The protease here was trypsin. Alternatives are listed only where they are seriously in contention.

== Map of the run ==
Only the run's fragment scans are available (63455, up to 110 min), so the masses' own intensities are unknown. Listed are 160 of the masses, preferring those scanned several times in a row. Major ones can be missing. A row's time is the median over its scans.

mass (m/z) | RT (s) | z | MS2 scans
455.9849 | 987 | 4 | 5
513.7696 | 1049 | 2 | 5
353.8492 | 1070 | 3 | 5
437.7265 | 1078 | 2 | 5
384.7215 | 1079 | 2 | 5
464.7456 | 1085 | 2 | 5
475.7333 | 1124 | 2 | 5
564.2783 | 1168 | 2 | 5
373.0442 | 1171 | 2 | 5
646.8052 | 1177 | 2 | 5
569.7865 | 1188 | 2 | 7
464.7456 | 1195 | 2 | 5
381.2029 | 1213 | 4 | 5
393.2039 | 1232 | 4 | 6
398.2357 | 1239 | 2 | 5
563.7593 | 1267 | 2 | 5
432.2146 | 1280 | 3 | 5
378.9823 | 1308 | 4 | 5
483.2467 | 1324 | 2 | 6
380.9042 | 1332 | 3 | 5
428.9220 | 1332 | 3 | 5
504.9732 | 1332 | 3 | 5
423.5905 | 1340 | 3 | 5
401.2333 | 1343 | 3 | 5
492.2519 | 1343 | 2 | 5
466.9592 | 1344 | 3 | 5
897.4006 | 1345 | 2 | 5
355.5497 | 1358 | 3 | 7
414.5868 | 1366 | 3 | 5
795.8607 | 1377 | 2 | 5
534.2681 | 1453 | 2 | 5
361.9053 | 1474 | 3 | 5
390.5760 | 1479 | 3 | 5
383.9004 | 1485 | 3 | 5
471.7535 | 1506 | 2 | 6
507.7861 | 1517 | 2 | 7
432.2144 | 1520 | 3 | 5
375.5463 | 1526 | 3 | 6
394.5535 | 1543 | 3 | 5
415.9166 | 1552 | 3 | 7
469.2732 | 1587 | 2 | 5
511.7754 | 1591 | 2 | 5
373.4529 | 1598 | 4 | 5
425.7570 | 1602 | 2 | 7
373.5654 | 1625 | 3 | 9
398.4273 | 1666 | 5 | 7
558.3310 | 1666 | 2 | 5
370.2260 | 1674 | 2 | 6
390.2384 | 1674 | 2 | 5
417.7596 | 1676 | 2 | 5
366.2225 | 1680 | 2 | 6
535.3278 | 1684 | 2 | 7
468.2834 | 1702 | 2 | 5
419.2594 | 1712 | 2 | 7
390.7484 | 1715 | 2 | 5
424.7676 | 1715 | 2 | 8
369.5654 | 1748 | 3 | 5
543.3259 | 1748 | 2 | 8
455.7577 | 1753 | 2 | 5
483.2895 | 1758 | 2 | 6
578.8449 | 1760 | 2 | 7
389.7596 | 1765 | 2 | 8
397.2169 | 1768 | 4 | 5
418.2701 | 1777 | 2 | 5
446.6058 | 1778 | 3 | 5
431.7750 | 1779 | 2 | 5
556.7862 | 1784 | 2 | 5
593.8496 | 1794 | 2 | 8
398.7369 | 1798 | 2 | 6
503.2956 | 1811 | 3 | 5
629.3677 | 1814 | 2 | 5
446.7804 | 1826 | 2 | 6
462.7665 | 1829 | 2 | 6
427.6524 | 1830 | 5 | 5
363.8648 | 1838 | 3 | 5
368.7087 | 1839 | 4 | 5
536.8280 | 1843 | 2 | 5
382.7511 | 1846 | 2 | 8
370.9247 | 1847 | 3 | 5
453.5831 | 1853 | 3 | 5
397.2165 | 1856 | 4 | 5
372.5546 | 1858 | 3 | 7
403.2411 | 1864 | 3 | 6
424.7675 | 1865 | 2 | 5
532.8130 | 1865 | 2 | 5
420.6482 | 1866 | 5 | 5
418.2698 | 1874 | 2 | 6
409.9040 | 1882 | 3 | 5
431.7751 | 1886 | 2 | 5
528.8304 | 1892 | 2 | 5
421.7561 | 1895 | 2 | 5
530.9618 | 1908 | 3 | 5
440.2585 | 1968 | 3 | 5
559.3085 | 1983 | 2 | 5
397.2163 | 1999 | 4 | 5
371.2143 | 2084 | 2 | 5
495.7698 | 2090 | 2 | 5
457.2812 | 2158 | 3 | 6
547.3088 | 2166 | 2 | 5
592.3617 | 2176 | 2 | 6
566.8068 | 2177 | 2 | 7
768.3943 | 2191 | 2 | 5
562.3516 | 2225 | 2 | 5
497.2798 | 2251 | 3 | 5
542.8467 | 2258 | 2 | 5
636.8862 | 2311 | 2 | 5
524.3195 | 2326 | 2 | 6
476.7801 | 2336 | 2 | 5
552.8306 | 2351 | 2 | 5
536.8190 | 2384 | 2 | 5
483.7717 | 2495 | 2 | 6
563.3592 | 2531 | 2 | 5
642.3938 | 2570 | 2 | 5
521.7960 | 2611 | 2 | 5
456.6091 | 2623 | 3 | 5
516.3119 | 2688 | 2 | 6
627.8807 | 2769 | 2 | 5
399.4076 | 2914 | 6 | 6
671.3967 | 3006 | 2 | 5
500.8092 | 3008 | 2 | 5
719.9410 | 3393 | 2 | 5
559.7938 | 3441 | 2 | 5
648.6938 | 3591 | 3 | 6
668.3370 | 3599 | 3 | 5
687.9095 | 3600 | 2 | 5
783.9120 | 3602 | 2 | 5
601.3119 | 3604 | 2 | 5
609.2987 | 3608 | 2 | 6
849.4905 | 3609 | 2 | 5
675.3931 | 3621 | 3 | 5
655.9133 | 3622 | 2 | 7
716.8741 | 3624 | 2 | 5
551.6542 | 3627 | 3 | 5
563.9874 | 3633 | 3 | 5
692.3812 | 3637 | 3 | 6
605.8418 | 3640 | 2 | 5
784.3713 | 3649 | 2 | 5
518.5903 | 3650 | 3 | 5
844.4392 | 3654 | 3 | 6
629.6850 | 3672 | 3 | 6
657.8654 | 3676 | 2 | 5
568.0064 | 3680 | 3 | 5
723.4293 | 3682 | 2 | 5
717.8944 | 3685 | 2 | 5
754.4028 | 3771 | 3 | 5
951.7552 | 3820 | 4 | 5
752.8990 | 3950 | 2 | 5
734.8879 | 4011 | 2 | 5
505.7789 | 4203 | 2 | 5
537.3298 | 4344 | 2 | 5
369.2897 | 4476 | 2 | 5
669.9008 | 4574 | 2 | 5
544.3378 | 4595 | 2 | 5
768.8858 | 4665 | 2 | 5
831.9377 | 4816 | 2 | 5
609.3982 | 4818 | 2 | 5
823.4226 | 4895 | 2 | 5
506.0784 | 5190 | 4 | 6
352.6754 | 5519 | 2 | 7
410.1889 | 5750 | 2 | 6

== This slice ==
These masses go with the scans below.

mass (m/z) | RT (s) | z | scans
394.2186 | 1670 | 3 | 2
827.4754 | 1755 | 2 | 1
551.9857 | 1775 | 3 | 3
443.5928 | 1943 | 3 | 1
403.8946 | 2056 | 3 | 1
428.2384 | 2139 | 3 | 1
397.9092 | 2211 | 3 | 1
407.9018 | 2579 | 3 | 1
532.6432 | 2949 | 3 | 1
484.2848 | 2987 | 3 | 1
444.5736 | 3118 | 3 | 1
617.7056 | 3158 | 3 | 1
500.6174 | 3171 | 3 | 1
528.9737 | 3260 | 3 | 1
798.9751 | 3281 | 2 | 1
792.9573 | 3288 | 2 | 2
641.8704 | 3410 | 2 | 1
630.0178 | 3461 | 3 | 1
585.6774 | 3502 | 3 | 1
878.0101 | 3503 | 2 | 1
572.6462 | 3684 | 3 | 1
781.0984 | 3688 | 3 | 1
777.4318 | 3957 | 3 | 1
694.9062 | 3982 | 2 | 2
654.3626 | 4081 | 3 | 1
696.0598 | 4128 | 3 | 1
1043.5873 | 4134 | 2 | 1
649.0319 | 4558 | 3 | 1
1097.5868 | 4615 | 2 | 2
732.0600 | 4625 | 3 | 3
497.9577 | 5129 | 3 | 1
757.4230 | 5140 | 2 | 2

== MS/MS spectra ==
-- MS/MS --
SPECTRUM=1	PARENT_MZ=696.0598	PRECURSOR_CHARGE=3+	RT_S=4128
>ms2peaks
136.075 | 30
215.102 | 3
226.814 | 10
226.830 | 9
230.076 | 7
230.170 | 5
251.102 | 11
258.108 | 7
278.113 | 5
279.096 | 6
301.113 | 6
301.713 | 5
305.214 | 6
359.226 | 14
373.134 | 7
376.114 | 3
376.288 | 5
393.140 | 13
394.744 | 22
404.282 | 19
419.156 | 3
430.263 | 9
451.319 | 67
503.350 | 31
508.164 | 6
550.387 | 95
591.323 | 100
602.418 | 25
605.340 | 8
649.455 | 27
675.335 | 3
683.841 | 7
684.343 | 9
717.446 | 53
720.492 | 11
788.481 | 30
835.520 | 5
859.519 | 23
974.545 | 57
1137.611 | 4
Peak assignments: y1 +K(tmtpro) = 451.319, y2 +V = 550.387, y3 +V = 649.455, y4 +A = 720.492, y5 +D = 835.520, b1 +(tmtpro)-V = 404.282, b2 +V = 503.350, b3 +V = 602.418, b4 +D = 717.446, b5 +A = 788.481, b6 +A = 859.519, b7 +D = 974.545, b8 +Y = 1137.611, a1 = 376.288, internal-VD = 215.102, internal-ND = 230.076, internal-DY-CO = 251.102, internal-DAA = 258.108, internal-YN = 278.113, internal-DY = 279.096, internal-NDA = 301.113, internal-DAAD = 373.134, internal-DYN = 393.140, internal-DYND = 508.164, Y immonium = 136.075, whole tag = 305.214
Best hit: (tmtpro)-VVVDAADYNDAVVK(tmtpro)
Assignment confidence: 99%
Other candidates: nothing close

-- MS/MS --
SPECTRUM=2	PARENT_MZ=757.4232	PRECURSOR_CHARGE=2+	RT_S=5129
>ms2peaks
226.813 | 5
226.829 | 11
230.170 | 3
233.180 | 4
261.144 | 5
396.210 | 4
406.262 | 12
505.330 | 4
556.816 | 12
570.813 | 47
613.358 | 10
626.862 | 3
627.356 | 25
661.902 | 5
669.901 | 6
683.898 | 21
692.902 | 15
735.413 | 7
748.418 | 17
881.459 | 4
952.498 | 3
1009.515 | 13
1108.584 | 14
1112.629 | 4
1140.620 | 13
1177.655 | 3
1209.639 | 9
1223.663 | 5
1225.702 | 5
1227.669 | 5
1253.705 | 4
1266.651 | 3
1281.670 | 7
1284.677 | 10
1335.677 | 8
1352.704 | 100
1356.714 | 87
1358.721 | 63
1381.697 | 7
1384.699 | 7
Peak assignments: y2 +LE = 261.144, y8 = 881.459, y9 +A = 952.498, y10 +G = 1009.515, y11 +V = 1108.584, b1 +(tmtpro)-T = 406.262, b2 +V = 505.330, b9 = 1140.620, b10 +I = 1253.705, a9 = 1112.629, a10 = 1225.702, prec-H2O^2+ = 748.418
Best hit: (tmtpro)-TVGAGVVTEILE plus a sodium ion in place of a proton (+21.982 Da), site not determined
Assignment confidence: 40%
Other candidates: something else 60%

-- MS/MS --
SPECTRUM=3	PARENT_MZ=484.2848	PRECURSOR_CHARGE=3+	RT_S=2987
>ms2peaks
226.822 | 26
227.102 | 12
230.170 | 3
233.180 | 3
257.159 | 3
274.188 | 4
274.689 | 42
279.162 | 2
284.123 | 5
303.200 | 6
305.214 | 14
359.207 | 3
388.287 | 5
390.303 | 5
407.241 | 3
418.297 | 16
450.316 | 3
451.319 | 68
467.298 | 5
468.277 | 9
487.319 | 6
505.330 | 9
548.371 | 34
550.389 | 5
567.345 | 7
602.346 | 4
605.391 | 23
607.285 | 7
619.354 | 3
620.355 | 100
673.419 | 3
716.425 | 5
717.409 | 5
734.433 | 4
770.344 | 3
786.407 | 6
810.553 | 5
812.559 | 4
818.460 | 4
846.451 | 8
Peak assignments: y1 +K(tmtpro) = 451.319, y2 +P = 548.371, y2^2+ = 274.689, y3 +G = 605.391, y3^2+ = 303.200, y4 +E = 734.433, b1 +(tmtpro)-L = 418.297, b2 +S = 505.330, b3 +D = 620.355, b4 +P = 717.409, b5 +E = 846.451, y4-H2O = 716.425, y4-NH3^2+ = 359.207, y5-H2O^2+ = 407.241, b2-H2O = 487.319, b3-H2O = 602.346, a1 = 390.303, a5 = 818.460, internal-PE = 227.102, internal-PEG = 284.123, whole tag = 305.214
Best hit: (tmtpro)-LSDPEGPK(tmtpro)
Assignment confidence: 99%
Other candidates: nothing close

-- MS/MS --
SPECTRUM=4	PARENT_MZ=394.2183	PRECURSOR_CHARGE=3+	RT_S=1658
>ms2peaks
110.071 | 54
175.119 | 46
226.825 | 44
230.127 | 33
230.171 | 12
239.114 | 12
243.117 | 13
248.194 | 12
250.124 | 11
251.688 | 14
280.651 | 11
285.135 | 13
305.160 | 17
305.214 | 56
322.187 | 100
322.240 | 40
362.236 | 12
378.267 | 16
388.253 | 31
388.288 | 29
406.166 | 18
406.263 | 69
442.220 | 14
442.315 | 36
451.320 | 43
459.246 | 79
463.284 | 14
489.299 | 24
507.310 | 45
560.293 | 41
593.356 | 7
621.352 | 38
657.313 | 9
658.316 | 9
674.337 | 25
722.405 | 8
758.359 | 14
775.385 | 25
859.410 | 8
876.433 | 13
Peak assignments: y1 +R = 175.119, y2 +F = 322.187, y3 +H = 459.246, y3^2+ = 230.127, y4 +T = 560.293, y4^2+ = 280.651, y5 +N = 674.337, y6 +T = 775.385, b1 +(tmtpro)-T = 406.263, b2 +T = 507.310, b3 +N = 621.352, b4 +T = 722.405, y2-NH3 = 305.160, y3-NH3 = 442.220, y5-NH3 = 657.313, y6-NH3 = 758.359, b2-H2O = 489.299, a1 = 378.267, a3 = 593.356, internal-TH = 239.114, internal-HF = 285.135, H immonium = 110.071, whole tag = 305.214
Best hit: (tmtpro)-TTNTHFR
Assignment confidence: 99%
Other candidates: nothing close

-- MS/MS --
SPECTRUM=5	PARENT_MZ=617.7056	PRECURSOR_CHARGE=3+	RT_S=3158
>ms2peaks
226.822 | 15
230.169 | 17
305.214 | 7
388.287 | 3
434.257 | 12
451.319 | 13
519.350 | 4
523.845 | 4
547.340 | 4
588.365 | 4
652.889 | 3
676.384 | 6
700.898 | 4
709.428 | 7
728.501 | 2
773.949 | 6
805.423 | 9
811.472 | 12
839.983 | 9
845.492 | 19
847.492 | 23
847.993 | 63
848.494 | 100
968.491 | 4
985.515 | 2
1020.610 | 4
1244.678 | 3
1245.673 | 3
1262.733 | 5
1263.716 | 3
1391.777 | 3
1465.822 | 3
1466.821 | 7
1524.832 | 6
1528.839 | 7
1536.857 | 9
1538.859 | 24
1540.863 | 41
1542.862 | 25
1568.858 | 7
Peak assignments: y1 +K(tmtpro) = 451.319, y3^2+ +YK(tmtpro) = 523.845, y4^2+ +E = 588.365, y5^2+ +E = 652.889, y6^2+ +L = 709.428, b1 +(tmtpro)-E = 434.257, b2 +L = 547.340, b3 +E = 676.384, b4 +E = 805.423, b5 +Y = 968.491, b6^2+ +K(tmtpro) = 700.898, a2 = 519.350, whole tag = 305.214
Best hit: (tmtpro)-ELEEYK(tmtpro)K(tmtpro)
Assignment confidence: 90%
Other candidates: nothing close

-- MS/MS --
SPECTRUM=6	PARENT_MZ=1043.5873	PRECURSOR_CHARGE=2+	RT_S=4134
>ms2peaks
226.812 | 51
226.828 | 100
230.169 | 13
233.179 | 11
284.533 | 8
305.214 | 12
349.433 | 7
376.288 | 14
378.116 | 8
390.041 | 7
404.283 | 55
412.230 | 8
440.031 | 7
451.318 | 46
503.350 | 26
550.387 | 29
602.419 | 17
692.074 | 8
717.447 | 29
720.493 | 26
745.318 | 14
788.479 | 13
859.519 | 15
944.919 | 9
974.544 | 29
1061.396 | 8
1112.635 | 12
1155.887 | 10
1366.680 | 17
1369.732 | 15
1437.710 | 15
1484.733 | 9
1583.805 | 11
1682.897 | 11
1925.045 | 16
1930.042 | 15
The same neutral mass as scan 1, in a different charge state and at about the same time. Shared peaks include scan 1's b3, b4, b5, b6, b7, y1, y2 and y4.
Peak assignments: y1 +K(tmtpro) = 451.318, y2 +V = 550.387, y4 +AV = 720.493, y7 +YND = 1112.635, y10 +AAD = 1369.732, y12 +VD = 1583.805, y13 +V = 1682.897, b1 +(tmtpro)-V = 404.283, b2 +V = 503.350, b3 +V = 602.419, b4 +D = 717.447, b5 +A = 788.479, b6 +A = 859.519, b7 +D = 974.544, b10 +YND = 1366.680, b11 +A = 1437.710, a1 = 376.288, whole tag = 305.214
Best hit: (tmtpro)-VVVDAADYNDAVVK(tmtpro)
Assignment confidence: 99%
Other candidates: nothing close

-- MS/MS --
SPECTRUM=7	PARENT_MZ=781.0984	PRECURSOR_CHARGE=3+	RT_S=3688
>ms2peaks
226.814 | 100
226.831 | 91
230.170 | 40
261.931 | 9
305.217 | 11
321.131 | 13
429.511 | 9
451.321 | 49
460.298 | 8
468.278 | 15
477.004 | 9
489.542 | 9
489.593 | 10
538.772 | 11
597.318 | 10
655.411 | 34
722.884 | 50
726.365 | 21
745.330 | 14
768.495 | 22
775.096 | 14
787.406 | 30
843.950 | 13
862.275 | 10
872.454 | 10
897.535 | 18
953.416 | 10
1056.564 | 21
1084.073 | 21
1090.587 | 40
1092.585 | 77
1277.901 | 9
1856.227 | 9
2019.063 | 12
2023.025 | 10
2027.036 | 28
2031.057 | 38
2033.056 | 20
Peak assignments: y1 +K(tmtpro) = 451.321, y3 +GF = 655.411, y4 +L = 768.495, y5 +E = 897.535, b1 +(tmtpro)-Y = 468.278, b2 +E = 597.318, b3 +E = 726.365, b7^2+ = 722.884, b8^2+ +E = 787.406, b9^2+ +L = 843.950, b10^2+ +G = 872.454, prec-H2O^3+ = 775.096, whole tag = 305.217
Best hit: (tmtpro)-YEEGK(tmtpro)NDELGFK(tmtpro)
Assignment confidence: 99%
Other candidates: nothing close

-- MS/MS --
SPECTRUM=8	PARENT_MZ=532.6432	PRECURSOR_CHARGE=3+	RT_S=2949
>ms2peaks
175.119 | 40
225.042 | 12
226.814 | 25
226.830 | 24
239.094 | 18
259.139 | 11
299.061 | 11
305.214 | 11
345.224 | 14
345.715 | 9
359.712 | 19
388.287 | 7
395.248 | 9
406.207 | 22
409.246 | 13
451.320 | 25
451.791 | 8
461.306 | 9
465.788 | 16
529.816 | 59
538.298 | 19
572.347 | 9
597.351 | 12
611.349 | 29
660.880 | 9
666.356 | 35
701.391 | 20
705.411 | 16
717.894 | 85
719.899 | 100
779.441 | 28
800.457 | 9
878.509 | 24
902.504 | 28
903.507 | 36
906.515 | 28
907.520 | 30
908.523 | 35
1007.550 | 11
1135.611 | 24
Peak assignments: y1 +R = 175.119, y4 +YVT = 538.298, y5 +Q = 666.356, y6 +I = 779.441, y7 +V = 878.509, y8 +E = 1007.550, y9 +Q = 1135.611, b3^2+ +(tmtpro)-RQE = 359.712, b4^2+ +V = 409.246, b5^2+ +I = 465.788, b6^2+ +Q = 529.816, b7^2+ +Y = 611.349, b8^2+ +V = 660.880, y2-NH3 = 259.139, b2-NH3 = 572.347, b3-NH3 = 701.391, b4-NH3 = 800.457, whole tag = 305.214
Best hit: (tmtpro)-RQEVIQYVTR
Assignment confidence: 99%
Other candidates: nothing close

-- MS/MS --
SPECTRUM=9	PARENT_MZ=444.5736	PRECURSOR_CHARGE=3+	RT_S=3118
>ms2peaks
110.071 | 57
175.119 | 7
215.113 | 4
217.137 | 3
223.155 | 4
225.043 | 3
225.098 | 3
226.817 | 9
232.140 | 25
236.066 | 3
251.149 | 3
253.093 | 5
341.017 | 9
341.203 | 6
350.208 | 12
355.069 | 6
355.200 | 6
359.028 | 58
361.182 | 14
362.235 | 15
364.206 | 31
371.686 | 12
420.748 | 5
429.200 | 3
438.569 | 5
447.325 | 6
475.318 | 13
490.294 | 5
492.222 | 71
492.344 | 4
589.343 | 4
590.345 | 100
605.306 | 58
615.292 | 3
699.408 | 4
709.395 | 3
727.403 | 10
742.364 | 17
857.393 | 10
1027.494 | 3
Peak assignments: y1 +R = 175.119, y2 +G = 232.140, y3 +E = 361.182, y4 +M = 492.222, y5 +L = 605.306, y6 +H = 742.364, y6^2+ = 371.686, y7 +D = 857.393, y7^2+ = 429.200, b1 +(tmtpro)-G = 362.235, b2 +I = 475.318, b3 +D = 590.345, b4 +H = 727.403, b4^2+ = 364.206, b5^2+ +L = 420.748, y2-NH3 = 215.113, b4-H2O = 709.395, b4-H2O^2+ = 355.200, a2 = 447.325, a4 = 699.408, prec-H2O^3+ = 438.569, internal-HL-CO = 223.155, internal-DH-CO = 225.098, internal-HL = 251.149, internal-DH = 253.093, H immonium = 110.071
Best hit: (tmtpro)-GIDHLMEGR
Assignment confidence: 65%
Other candidates: (tmtpro)-GLDHLMEGR 35%
The sequence fits with Ile and with Leu.

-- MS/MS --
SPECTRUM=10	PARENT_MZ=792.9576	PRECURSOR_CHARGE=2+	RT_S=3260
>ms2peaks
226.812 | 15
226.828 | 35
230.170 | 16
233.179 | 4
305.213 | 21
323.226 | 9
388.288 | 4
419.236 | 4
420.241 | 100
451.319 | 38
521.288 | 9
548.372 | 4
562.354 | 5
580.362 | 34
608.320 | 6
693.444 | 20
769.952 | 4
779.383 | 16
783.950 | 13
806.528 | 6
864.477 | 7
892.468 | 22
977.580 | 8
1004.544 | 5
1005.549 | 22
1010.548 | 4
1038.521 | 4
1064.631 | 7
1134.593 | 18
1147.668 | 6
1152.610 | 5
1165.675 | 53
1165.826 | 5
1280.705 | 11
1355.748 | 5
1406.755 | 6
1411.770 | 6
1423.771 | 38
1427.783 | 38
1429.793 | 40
Peak assignments: y1 +K(tmtpro) = 451.319, y2 +E = 580.362, y3 +I = 693.444, y4 +L = 806.528, y7 +SGN = 1064.631, y8 +T = 1165.675, b1 +(tmtpro)-N(deam) = 420.241, b2 +T = 521.288, b3 +S = 608.320, b5 +GN = 779.383, b6 +L = 892.468, b7 +I = 1005.549, b8 +E = 1134.593, y2-H2O = 562.354, y8-H2O = 1147.668, a6 = 864.477, prec-H2O^2+ = 783.950, whole tag = 305.213
Best hit: (tmtpro)-N(deam)TSGNLIEK(tmtpro)
Assignment confidence: 99%
Other candidates: nothing close

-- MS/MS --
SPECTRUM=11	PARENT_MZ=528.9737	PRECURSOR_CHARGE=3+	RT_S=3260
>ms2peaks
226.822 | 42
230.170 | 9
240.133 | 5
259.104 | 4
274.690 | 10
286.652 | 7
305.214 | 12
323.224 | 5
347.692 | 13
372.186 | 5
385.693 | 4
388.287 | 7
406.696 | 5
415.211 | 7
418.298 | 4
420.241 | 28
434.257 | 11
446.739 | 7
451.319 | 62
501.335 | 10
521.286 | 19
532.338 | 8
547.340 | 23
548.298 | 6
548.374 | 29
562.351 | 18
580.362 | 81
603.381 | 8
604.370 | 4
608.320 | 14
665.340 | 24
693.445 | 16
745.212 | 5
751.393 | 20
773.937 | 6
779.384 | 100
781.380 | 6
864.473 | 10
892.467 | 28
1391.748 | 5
Same neutral mass as scan 10, in a different charge state and at about the same time. Recurring here: that scan's b1, b2, b3, b5, b6, y1, y2 and y3.
Peak assignments: y1 +K(tmtpro) = 451.319, y2 +E = 580.362, y3 +I = 693.445, b1 +(tmtpro)-N(deam) = 420.241, b2 +T = 521.286, b3 +S = 608.320, b4 +G = 665.340, b5 +N = 779.384, b6 +L = 892.467, y2-H2O = 562.351, a5 = 751.393, a6 = 864.473, internal-SGN = 259.104, internal-SGNL = 372.186, whole tag = 305.214
Best hit: (tmtpro)-N(deam)TSGNLIEK(tmtpro)
Assignment confidence: 99%
Other candidates: nothing close

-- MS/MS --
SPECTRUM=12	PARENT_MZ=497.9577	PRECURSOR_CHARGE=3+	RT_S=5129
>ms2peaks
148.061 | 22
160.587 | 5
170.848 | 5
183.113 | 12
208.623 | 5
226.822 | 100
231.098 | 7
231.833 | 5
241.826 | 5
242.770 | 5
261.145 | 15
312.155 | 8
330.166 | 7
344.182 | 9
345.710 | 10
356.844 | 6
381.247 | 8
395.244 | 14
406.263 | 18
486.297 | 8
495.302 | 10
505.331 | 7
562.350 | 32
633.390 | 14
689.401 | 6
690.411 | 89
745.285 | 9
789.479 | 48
Peak assignments: y1 +E = 148.061, y2 +L = 261.145, b1 +(tmtpro)-T = 406.263, b2 +V = 505.331, b3 +G = 562.350, b4 +A = 633.390, b5 +G = 690.411, b6 +V = 789.479, internal-TE = 231.098, internal-VTE-H2O = 312.155, internal-VTE = 330.166, internal-TEI = 344.182
Best hit: (tmtpro)-TVGAGVVTEILE
Assignment confidence: 99%
Other candidates: nothing close

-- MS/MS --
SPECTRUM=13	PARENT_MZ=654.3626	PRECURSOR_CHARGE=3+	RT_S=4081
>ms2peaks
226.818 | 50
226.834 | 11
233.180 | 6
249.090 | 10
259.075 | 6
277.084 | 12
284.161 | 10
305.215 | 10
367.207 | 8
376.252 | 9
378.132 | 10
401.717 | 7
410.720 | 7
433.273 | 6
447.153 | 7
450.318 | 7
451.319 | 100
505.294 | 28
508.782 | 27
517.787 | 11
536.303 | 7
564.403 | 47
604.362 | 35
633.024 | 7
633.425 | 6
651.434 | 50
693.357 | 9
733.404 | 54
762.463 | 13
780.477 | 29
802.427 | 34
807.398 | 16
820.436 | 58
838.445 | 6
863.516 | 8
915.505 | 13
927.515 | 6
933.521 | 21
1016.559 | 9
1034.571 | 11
Peak assignments: y1 +K(tmtpro) = 451.319, y2 +L = 564.403, y3 +S = 651.434, y4 +E = 780.477, y5 +M(ox) = 927.515, b1 +(tmtpro)-A = 376.252, b2 +E = 505.294, b3 +V = 604.362, b4 +E = 733.404, b5 +S = 820.436, b6 +L = 933.521, b7 +T = 1034.571, y3-H2O = 633.425, y4-H2O = 762.463, y5-CH4SO = 863.516, b5-H2O = 802.427, b6-H2O = 915.505, b7-H2O = 1016.559, internal-TM(ox) = 249.090, internal-M(ox)E-H2O = 259.075, internal-M(ox)E = 277.084, internal-TM(ox)E = 378.132, whole tag = 305.215
Best hit: (tmtpro)-AEVESLTM(ox)ESLK(tmtpro)
Assignment confidence: 99%
Other candidates: nothing close

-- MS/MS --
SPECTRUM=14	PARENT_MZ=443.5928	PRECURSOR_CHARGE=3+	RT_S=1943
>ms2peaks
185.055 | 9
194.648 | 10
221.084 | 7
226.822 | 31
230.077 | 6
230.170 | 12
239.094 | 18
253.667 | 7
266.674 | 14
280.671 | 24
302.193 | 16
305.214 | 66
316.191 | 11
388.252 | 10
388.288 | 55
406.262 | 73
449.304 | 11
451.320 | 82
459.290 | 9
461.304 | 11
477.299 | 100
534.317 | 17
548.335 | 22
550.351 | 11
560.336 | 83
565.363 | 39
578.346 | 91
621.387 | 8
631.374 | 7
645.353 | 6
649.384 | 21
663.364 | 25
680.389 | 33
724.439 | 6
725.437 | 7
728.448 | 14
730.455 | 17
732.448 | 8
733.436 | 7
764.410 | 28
Peak assignments: y1 +K(tmtpro) = 451.320, y2 +N = 565.363, y3 +D = 680.389, b1 +(tmtpro)-T = 406.262, b2 +A = 477.299, b3 +T = 578.346, b4 +A = 649.384, b5 +D = 764.410, y2-NH3 = 548.335, y3-NH3 = 663.364, b2-H2O = 459.290, b3-H2O = 560.336, b4-H2O = 631.374, a2 = 449.304, a3 = 550.351, a4 = 621.387, internal-DN = 230.077, whole tag = 305.214
Best hit: (tmtpro)-TATADNK(tmtpro)
Assignment confidence: 99%
Other candidates: nothing close

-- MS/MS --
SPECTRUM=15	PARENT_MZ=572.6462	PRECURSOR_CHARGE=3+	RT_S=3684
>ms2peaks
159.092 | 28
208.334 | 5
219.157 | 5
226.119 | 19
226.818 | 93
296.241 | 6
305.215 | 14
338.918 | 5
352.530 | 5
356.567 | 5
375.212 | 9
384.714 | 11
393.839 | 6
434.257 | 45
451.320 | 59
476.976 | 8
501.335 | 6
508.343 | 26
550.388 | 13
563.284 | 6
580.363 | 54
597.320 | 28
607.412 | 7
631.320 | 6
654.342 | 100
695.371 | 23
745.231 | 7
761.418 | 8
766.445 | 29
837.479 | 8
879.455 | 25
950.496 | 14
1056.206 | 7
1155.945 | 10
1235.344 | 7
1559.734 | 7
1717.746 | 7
Peak assignments: y1 +K(tmtpro) = 451.320, y2 +E = 580.363, y3 +W = 766.445, y4 +A = 837.479, b1 +(tmtpro)-E = 434.257, b2 +Y = 597.320, b3 +G = 654.342, b5 +PQ = 879.455, b6 +A = 950.496, y3-NH3^2+ = 375.212, internal-PQ = 226.119, W immonium = 159.092, whole tag = 305.215
Best hit: (tmtpro)-EYGPQAWEK(tmtpro)
Assignment confidence: 99%
Other candidates: nothing close

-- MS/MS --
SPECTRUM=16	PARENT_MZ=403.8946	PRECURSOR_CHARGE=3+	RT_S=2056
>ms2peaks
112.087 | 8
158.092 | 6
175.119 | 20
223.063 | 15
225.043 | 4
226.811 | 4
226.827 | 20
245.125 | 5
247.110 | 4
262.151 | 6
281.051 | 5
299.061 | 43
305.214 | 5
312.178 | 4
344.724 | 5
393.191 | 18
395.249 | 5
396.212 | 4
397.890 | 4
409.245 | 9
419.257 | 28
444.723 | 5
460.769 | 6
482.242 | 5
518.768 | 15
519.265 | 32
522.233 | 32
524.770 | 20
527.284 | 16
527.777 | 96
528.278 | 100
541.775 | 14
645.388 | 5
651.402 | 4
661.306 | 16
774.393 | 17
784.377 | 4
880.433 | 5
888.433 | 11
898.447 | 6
Peak assignments: y1 +R = 175.119, y2 +S = 262.151, y3 +M = 393.191, y4 +E = 522.233, y6^2+ +LR = 396.212, b1 +(tmtpro)-N = 419.257, b3^2+ +LR = 344.724, b4^2+ +E = 409.245, y1-NH3 = 158.092, y2-NH3 = 245.125, y5-NH3 = 661.306, y6-NH3 = 774.393, prec-H2O^3+ = 397.890, R-NH3 immonium = 112.087, whole tag = 305.214
Best hit: (tmtpro)-NLREMSR
Assignment confidence: 90%
Other candidates: nothing close

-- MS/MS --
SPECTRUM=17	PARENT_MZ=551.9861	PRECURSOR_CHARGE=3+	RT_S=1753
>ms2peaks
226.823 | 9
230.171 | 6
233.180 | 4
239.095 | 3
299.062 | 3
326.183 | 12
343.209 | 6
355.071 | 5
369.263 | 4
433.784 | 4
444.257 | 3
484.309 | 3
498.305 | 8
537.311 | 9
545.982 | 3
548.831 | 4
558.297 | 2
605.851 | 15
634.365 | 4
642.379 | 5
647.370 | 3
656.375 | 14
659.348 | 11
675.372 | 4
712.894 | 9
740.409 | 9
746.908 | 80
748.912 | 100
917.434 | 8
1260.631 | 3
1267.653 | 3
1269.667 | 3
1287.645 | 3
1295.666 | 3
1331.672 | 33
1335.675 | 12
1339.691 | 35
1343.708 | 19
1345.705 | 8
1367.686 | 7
Peak assignments: y3 +PAR = 343.209, y4 +T = 444.257, y5 +N = 558.297, y6 +T = 659.348, y8 +EE = 917.434, b1^2+ +(tmtpro)-K(tmtpro) = 369.263, b2^2+ +E = 433.784, b3^2+ +E = 498.305, b4^2+ +T = 548.831, b5^2+ +N = 605.851, b6^2+ +T = 656.375, y3-NH3 = 326.183, b6-H2O^2+ = 647.370, prec-H2O^3+ = 545.982
Best hit: (tmtpro)-K(tmtpro)EETNTPAR
Assignment confidence: 99%
Other candidates: nothing close

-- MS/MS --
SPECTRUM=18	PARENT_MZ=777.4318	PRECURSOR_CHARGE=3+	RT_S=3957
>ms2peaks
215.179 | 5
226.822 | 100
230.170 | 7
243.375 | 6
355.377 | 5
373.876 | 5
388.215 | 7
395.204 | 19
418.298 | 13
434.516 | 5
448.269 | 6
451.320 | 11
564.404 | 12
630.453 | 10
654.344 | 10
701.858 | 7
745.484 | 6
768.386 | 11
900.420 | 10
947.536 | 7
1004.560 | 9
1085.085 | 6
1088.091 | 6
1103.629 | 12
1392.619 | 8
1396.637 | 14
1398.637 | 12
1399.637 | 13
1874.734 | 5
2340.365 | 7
Peak assignments: y1 +K(tmtpro) = 451.320, y2 +L = 564.404, b1 +(tmtpro)-I = 418.298, b3 +VI = 630.453, b6 +SDD = 947.536, b7 +G = 1004.560, b8 +V = 1103.629, y5-H2O^2+ = 448.269
Best hit: (tmtpro)-IVISDDGVQDAHPDLK(tmtpro)
Assignment confidence: 90%
Other candidates: nothing close

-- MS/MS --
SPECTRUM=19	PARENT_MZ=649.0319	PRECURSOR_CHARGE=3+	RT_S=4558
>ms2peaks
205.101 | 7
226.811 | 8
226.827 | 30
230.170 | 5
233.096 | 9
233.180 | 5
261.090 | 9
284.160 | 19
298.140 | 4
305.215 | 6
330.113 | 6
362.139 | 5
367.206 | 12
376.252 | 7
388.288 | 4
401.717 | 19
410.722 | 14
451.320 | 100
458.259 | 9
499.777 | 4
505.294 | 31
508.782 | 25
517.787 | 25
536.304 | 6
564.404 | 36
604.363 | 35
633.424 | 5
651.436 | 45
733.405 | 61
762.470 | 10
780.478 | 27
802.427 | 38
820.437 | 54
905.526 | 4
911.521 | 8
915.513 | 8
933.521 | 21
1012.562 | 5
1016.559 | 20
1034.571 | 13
Against scan 13, the neutral mass is about 15.99 Da lighter. Recurring here: that scan's b4, b5, b6, b7, y1, y2, y3 and y4. Shifted by that mass: that scan's y5 to 911.521.
Peak assignments: y1 +K(tmtpro) = 451.320, y2 +L = 564.404, y3 +S = 651.436, y4 +E = 780.478, y5 +M = 911.521, y6 +T = 1012.562, b1 +(tmtpro)-A = 376.252, b2 +E = 505.294, b3 +V = 604.363, b4 +E = 733.405, b5 +S = 820.437, b6 +L = 933.521, b7 +T = 1034.571, y3-H2O = 633.424, y4-H2O = 762.470, b5-H2O = 802.427, b6-H2O = 915.513, b7-H2O = 1016.559, a6 = 905.526, internal-TM-CO = 205.101, internal-TM = 233.096, internal-ME = 261.090, internal-TME = 362.139, whole tag = 305.215
Best hit: (tmtpro)-AEVESLTMESLK(tmtpro)
Assignment confidence: 99%
Other candidates: nothing close

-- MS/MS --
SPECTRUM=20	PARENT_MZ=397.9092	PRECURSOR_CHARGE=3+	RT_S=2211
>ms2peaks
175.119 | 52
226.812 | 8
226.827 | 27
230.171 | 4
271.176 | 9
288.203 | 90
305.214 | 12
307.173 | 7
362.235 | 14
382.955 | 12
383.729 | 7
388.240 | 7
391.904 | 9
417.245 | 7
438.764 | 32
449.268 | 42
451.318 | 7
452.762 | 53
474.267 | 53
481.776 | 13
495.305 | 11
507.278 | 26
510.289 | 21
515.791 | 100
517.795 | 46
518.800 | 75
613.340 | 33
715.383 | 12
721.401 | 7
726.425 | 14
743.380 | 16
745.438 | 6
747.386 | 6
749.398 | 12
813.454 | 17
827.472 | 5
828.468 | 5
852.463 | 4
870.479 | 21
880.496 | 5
Peak assignments: y1 +R = 175.119, y2 +L = 288.203, y3 +E = 417.245, y4 +G = 474.267, b1 +(tmtpro)-G = 362.235, b2 +S = 449.268, b5^2+ +LRG = 388.240, b6^2+ +E = 452.762, y2-NH3 = 271.176, y5-NH3 = 613.340, y5-NH3^2+ = 307.173, y6-NH3 = 726.425, y7-NH3 = 813.454, prec-H2O^3+ = 391.904, whole tag = 305.214
Best hit: (tmtpro)-GSLRGELR
Assignment confidence: 95%
Other candidates: nothing close

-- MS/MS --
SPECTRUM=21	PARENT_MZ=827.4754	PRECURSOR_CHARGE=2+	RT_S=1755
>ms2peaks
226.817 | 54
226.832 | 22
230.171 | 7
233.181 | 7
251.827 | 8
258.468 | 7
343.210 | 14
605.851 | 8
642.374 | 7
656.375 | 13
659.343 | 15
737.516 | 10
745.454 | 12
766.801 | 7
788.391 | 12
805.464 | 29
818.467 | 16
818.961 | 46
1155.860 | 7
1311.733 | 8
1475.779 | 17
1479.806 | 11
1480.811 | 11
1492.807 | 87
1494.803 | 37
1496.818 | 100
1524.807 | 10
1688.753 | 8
The same neutral mass as scan 17, at another charge and at about the same time. The peaks in common include scan 17's b5^2+, b6^2+, y3 and y6.
Peak assignments: y3 +PAR = 343.210, y6 +TNT = 659.343, y7 +E = 788.391, b1 +(tmtpro)-K(tmtpro) = 737.516, b5^2+ = 605.851, b6 +T = 1311.733, b6^2+ = 656.375, b8 +PA = 1479.806, prec-H2O^2+ = 818.467, prec-NH3^2+ = 818.961, b8 13C = 1480.811
Best hit: (tmtpro)-K(tmtpro)EETNTPAR
Assignment confidence: 99%
Other candidates: nothing close

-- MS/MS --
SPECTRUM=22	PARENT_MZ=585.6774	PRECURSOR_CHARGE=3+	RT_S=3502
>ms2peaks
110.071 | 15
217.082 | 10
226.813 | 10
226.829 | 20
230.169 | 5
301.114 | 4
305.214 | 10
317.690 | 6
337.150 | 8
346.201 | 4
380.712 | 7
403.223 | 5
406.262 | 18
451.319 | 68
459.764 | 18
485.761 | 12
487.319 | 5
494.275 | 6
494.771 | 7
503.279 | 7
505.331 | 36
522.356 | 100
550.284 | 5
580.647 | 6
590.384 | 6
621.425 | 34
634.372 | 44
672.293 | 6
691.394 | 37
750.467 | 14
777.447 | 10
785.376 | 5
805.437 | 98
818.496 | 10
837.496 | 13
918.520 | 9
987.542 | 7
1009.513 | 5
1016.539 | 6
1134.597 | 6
Peak assignments: y1 +K(tmtpro) = 451.319, y2 +A = 522.356, y3 +V = 621.425, y4 +E = 750.467, y5 +S = 837.496, b1 +(tmtpro)-T = 406.262, b2 +V = 505.331, b3 +E = 634.372, b4 +G = 691.394, b5 +N = 805.437, b6 +L = 918.520, b8 +SE = 1134.597, b2-H2O = 487.319, b7-H2O = 987.542, a5 = 777.447, internal-SE = 217.082, internal-EGN = 301.114, whole tag = 305.214
Best hit: (tmtpro)-TVEGNLSEVAK(tmtpro)
Assignment confidence: 99%
Other candidates: nothing close

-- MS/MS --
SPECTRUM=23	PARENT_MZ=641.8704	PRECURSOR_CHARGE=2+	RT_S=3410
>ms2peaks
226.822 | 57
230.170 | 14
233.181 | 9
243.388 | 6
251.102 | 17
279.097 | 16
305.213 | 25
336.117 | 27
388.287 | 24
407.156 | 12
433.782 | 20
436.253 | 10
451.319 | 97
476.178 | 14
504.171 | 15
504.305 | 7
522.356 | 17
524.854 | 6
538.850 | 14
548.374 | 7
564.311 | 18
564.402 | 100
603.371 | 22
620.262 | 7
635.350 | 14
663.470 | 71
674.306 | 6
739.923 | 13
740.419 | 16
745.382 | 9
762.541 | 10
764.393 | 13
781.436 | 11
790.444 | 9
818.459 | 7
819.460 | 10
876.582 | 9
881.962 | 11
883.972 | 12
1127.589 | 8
Peak assignments: y1 +K(tmtpro) = 451.319, y2 +L = 564.402, y3 +V = 663.470, y4 +V = 762.541, y5 +N = 876.582, b2 +DY = 279.097, b3 +G = 336.117, b4 +A = 407.156, b6 +NV = 620.262, b5-NH3 = 504.171, a2 = 251.102, whole tag = 305.213
Best hit: DYGANVVLK(tmtpro)
Assignment confidence: 99%
Other candidates: nothing close

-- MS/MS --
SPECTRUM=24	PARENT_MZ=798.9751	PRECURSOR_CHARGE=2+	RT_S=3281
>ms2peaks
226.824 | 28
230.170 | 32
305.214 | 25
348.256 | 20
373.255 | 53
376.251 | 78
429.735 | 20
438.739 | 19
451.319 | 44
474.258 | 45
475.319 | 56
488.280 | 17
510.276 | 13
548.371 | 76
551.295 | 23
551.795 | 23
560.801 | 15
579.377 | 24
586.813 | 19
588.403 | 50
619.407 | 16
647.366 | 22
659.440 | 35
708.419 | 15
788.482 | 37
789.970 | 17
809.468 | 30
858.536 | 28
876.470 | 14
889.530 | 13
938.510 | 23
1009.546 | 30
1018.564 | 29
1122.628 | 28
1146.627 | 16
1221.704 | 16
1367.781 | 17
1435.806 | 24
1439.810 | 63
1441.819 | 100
Peak assignments: y1 +K(tmtpro) = 451.319, y2 +Q = 579.377, y3 +E = 708.419, y4 +T = 809.468, y5 +E = 938.510, y6 +A = 1009.546, y7 +L = 1122.628, y8 +V = 1221.704, b1 +(tmtpro)-A = 376.251, b2 +V = 475.319, b3 +L = 588.403, b4 +A = 659.440, b5 +E = 788.482, b6 +T = 889.530, b7 +E = 1018.564, b8 +Q = 1146.627, a1 = 348.256, prec-H2O^2+ = 789.970, whole tag = 305.214
Best hit: (tmtpro)-AVLAETEQK(tmtpro)
Assignment confidence: 99%
Other candidates: nothing close

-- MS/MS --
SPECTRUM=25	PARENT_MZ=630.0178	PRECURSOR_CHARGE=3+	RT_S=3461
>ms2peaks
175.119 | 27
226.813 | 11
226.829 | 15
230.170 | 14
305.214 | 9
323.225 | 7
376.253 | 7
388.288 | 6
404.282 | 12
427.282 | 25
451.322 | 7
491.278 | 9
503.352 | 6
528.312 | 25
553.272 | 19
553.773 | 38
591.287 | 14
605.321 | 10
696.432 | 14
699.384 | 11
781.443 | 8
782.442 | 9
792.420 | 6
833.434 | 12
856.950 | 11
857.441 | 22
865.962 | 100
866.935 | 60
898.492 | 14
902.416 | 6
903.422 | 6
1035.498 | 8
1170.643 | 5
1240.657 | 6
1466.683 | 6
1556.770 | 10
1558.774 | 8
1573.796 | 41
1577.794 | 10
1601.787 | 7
Peak assignments: y1 +R = 175.119, y4^2+ +FK(tmtpro)V = 427.282, y6^2+ +SD = 528.312, y7 +D = 1170.643, y9^2+ +NL = 699.384, b1 +(tmtpro)-A = 376.253, b2 +D = 491.278, b3 +N = 605.321, b5 +LD = 833.434, b7 +SD = 1035.498, internal-SDFK(tmtpro) = 782.442, whole tag = 305.214
Best hit: (tmtpro)-ADNLDSDFK(tmtpro)VR
Assignment confidence: 99%
Other candidates: nothing close

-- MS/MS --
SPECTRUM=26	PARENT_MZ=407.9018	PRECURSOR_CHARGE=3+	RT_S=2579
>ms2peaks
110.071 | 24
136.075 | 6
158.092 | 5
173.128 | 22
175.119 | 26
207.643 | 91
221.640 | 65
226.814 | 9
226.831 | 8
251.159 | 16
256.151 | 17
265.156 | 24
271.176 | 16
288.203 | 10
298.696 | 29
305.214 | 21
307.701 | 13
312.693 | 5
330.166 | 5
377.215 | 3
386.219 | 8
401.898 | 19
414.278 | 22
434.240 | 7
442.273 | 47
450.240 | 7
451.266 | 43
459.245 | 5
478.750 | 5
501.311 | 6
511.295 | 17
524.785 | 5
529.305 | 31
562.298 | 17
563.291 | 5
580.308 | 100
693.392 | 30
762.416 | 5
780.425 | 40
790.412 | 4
Peak assignments: y1 +R = 175.119, y2 +L = 288.203, y3 +Y = 451.266, y4 +E = 580.308, y5 +I = 693.392, y6 +S = 780.425, b1 +(tmtpro)-H = 442.273, b1^2+ = 221.640, b2 +S = 529.305, b2^2+ = 265.156, b4^2+ +IE = 386.219, y1-NH3 = 158.092, y2-NH3 = 271.176, y3-NH3 = 434.240, y4-H2O = 562.298, y6-H2O = 762.416, b2-H2O = 511.295, b2-H2O^2+ = 256.151, b3-H2O^2+ = 312.693, b4-H2O^2+ = 377.215, a1 = 414.278, a2 = 501.311, prec-H2O^3+ = 401.898, internal-SIE = 330.166, H immonium = 110.071, Y immonium = 136.075, whole tag = 305.214
Best hit: (tmtpro)-HSIEYLR
Assignment confidence: 99%
Other candidates: nothing close

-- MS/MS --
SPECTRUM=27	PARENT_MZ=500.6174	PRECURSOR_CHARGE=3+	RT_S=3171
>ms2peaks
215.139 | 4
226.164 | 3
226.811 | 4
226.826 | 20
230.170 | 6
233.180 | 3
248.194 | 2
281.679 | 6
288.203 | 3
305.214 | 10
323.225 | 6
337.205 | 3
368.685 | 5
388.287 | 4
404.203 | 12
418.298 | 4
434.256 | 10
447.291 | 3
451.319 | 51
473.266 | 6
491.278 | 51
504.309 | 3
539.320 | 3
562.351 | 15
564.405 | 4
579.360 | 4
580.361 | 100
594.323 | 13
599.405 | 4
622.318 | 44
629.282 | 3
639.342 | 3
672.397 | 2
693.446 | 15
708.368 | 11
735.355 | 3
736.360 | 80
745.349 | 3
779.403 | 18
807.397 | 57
Peak assignments: y1 +K(tmtpro) = 451.319, y1^2+ = 226.164, y2 +E = 580.361, y3 +I = 693.446, b1 +(tmtpro)-E = 434.256, b2 +G = 491.278, b3 +M = 622.318, b4 +N = 736.360, b5 +A = 807.397, y2-H2O = 562.351, y2-H2O^2+ = 281.679, b2-H2O = 473.266, a3 = 594.323, a4 = 708.368, a5 = 779.403, whole tag = 305.214
Best hit: (tmtpro)-EGMNAIEK(tmtpro)
Assignment confidence: 99%
Other candidates: nothing close

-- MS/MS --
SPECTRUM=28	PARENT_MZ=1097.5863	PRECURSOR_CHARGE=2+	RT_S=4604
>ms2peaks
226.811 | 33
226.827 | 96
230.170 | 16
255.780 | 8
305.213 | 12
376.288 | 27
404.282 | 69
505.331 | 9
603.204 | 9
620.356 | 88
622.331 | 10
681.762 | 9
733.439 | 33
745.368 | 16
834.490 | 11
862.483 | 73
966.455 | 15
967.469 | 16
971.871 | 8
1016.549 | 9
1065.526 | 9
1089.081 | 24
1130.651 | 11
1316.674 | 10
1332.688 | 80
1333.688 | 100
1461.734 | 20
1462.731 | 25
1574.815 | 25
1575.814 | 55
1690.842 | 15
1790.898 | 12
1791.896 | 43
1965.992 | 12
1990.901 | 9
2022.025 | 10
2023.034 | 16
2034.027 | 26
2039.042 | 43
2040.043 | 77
Peak assignments: y5 = 622.331, y9 = 966.455, y10 +V = 1065.526, y13 +PGL = 1332.688, y14 +E = 1461.734, y15 +I = 1574.815, y17 +TD = 1790.898, b1 +(tmtpro)-V = 404.282, b2 +T = 505.331, b3 +D = 620.356, b4 +I = 733.439, b5 +E = 862.483, b7 +PG = 1016.549, a1 = 376.288, a5 = 834.490, prec-NH3^2+ = 1089.081, whole tag = 305.213, y13 13C = 1333.688, y14 13C = 1462.731
Best hit: (tmtpro)-VTDIEPGLVGGTEFSNVR
Assignment confidence: 99%
Other candidates: nothing close

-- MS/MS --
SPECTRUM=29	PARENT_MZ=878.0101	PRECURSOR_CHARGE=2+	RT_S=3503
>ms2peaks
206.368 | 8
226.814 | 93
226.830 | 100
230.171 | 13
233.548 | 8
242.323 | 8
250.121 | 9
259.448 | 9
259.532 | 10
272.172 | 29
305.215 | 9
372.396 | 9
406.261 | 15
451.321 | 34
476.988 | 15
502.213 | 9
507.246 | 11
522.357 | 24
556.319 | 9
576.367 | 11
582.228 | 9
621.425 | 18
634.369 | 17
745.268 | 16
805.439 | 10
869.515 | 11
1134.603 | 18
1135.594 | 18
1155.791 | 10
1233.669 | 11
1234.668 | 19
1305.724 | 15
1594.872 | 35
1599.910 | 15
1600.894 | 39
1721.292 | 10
The same neutral mass as scan 22, at another charge and at about the same time. Shared peaks include that scan's b1, b3, b5, b8, y1, y2 and y3.
Peak assignments: y1 +K(tmtpro) = 451.321, y2 +A = 522.357, y3 +V = 621.425, b1 +(tmtpro)-T = 406.261, b3 +VE = 634.369, b5 +GN = 805.439, b8 +LSE = 1134.603, b9 +V = 1233.669, whole tag = 305.215
Best hit: (tmtpro)-TVEGNLSEVAK(tmtpro)
Assignment confidence: 99%
Other candidates: nothing close

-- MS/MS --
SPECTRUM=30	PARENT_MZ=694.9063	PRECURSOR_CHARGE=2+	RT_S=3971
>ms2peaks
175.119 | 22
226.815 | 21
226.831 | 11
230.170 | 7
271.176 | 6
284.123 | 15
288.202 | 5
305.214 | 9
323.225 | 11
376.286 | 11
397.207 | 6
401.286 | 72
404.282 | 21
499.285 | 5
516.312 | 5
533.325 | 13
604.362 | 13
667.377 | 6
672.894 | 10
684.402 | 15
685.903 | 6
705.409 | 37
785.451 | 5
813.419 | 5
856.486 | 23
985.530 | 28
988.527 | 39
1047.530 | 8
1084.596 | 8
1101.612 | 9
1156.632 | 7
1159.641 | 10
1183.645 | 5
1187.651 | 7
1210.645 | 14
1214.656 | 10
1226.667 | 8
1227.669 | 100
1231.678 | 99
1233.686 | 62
Peak assignments: y1 +R = 175.119, y2 +L = 288.202, y3 +I = 401.286, y4 +D = 516.312, y6 +PA = 684.402, y7 +T = 785.451, y8 +A = 856.486, y9 +E = 985.530, b1 +(tmtpro)-V = 404.282, b2 +E = 533.325, b3 +A = 604.362, b4 +T = 705.409, b7 +PAD = 988.527, b8 +I = 1101.612, y2-NH3 = 271.176, y4-NH3 = 499.285, y6-NH3 = 667.377, a1 = 376.286, prec-H2O^2+ = 685.903, internal-PAD = 284.123, internal-PADI = 397.207, whole tag = 305.214
Best hit: (tmtpro)-VEATPADILR
Assignment confidence: 99%
Other candidates: nothing close

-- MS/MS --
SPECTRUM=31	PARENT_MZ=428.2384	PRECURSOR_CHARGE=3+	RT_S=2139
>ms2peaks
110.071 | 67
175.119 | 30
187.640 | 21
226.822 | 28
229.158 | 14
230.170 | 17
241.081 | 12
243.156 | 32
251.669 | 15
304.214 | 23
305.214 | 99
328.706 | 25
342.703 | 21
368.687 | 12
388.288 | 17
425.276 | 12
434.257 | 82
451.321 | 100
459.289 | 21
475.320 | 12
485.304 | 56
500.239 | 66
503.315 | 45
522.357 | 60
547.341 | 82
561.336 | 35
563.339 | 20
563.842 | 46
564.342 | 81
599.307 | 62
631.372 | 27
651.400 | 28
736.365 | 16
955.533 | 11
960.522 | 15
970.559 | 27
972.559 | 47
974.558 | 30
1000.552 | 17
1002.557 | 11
Peak assignments: y1 +R = 175.119, y4 +GHM = 500.239, y5 +V = 599.307, y6 +H = 736.365, y6^2+ = 368.687, b1 +(tmtpro)-E = 434.257, b2 +L = 547.341, b3^2+ +H = 342.703, H immonium = 110.071, whole tag = 305.214
Best hit: (tmtpro)-ELHVGHMR
Assignment confidence: 99%
Other candidates: nothing close

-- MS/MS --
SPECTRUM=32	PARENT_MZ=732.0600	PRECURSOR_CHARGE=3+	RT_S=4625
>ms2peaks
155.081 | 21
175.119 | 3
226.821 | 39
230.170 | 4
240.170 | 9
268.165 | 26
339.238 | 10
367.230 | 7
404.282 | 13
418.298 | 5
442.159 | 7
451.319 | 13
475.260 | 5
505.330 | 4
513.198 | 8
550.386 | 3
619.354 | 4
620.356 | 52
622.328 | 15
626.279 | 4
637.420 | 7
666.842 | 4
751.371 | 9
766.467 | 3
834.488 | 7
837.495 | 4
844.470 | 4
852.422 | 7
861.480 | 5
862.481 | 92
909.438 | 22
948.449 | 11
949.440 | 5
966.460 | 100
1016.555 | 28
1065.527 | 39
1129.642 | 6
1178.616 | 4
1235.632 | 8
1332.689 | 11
Same neutral mass as scan 28, in a different charge state and at about the same time. The peaks in common include that scan's b2, b3, b5, b7, y5, y9, y10 and y13.
Peak assignments: y1 +R = 175.119, y4 +SNV = 475.260, y5 +F = 622.328, y6 +E = 751.371, y7 +T = 852.422, y8 +G = 909.438, y9 +G = 966.460, y10 +V = 1065.527, y11 +L = 1178.616, y12 +G = 1235.632, y13 +P = 1332.689, y13^2+ = 666.842, b1 +(tmtpro)-V = 404.282, b2 +T = 505.330, b3 +D = 620.356, b5 +IE = 862.481, b7 +PG = 1016.555, b8 +L = 1129.642, y9-H2O = 948.449, y9-NH3 = 949.440, b5-H2O = 844.470, a5 = 834.488, internal-PG = 155.081, internal-PGL = 268.165, internal-PGLV = 367.230
Best hit: (tmtpro)-VTDIEPGLVGGTEFSNVR
Assignment confidence: 99%
Other candidates: nothing close

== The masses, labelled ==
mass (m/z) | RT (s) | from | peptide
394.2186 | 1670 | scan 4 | (tmtpro)-TTNTHFR
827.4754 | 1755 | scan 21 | (tmtpro)-K(tmtpro)EETNTPAR
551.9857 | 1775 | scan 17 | (tmtpro)-K(tmtpro)EETNTPAR
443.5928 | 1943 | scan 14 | (tmtpro)-TATADNK(tmtpro)
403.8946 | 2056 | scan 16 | (tmtpro)-NLREMSR
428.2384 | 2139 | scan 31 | (tmtpro)-ELHVGHMR
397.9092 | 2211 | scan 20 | (tmtpro)-GSLRGELR
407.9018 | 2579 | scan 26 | (tmtpro)-HSIEYLR
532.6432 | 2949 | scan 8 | (tmtpro)-RQEVIQYVTR
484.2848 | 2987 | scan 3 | (tmtpro)-LSDPEGPK(tmtpro)
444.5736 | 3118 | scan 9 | (tmtpro)-GIDHLMEGR (I or L uncertain)
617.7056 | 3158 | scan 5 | (tmtpro)-ELEEYK(tmtpro)K(tmtpro)
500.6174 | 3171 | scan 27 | (tmtpro)-EGMNAIEK(tmtpro)
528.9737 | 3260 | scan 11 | (tmtpro)-N(deam)TSGNLIEK(tmtpro)
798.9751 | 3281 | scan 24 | (tmtpro)-AVLAETEQK(tmtpro)
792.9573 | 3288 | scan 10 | (tmtpro)-N(deam)TSGNLIEK(tmtpro)
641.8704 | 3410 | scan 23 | DYGANVVLK(tmtpro)
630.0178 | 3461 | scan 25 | (tmtpro)-ADNLDSDFK(tmtpro)VR
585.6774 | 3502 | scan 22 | (tmtpro)-TVEGNLSEVAK(tmtpro)
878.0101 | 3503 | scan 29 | (tmtpro)-TVEGNLSEVAK(tmtpro)
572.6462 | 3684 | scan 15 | (tmtpro)-EYGPQAWEK(tmtpro)
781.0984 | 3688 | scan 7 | (tmtpro)-YEEGK(tmtpro)NDELGFK(tmtpro)
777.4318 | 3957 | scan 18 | (tmtpro)-IVISDDGVQDAHPDLK(tmtpro)
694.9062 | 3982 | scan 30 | (tmtpro)-VEATPADILR
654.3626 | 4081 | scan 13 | (tmtpro)-AEVESLTM(ox)ESLK(tmtpro)
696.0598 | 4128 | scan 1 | (tmtpro)-VVVDAADYNDAVVK(tmtpro)
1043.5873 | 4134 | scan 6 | (tmtpro)-VVVDAADYNDAVVK(tmtpro)
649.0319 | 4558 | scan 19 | (tmtpro)-AEVESLTMESLK(tmtpro)
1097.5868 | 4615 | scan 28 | (tmtpro)-VTDIEPGLVGGTEFSNVR
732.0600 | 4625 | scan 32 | (tmtpro)-VTDIEPGLVGGTEFSNVR
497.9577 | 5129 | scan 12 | (tmtpro)-TVGAGVVTEILE
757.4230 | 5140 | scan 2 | (tmtpro)-TVGAGVVTEILE with a sodium ion in place of a proton (+21.982 Da); the site is not settled (only a guess)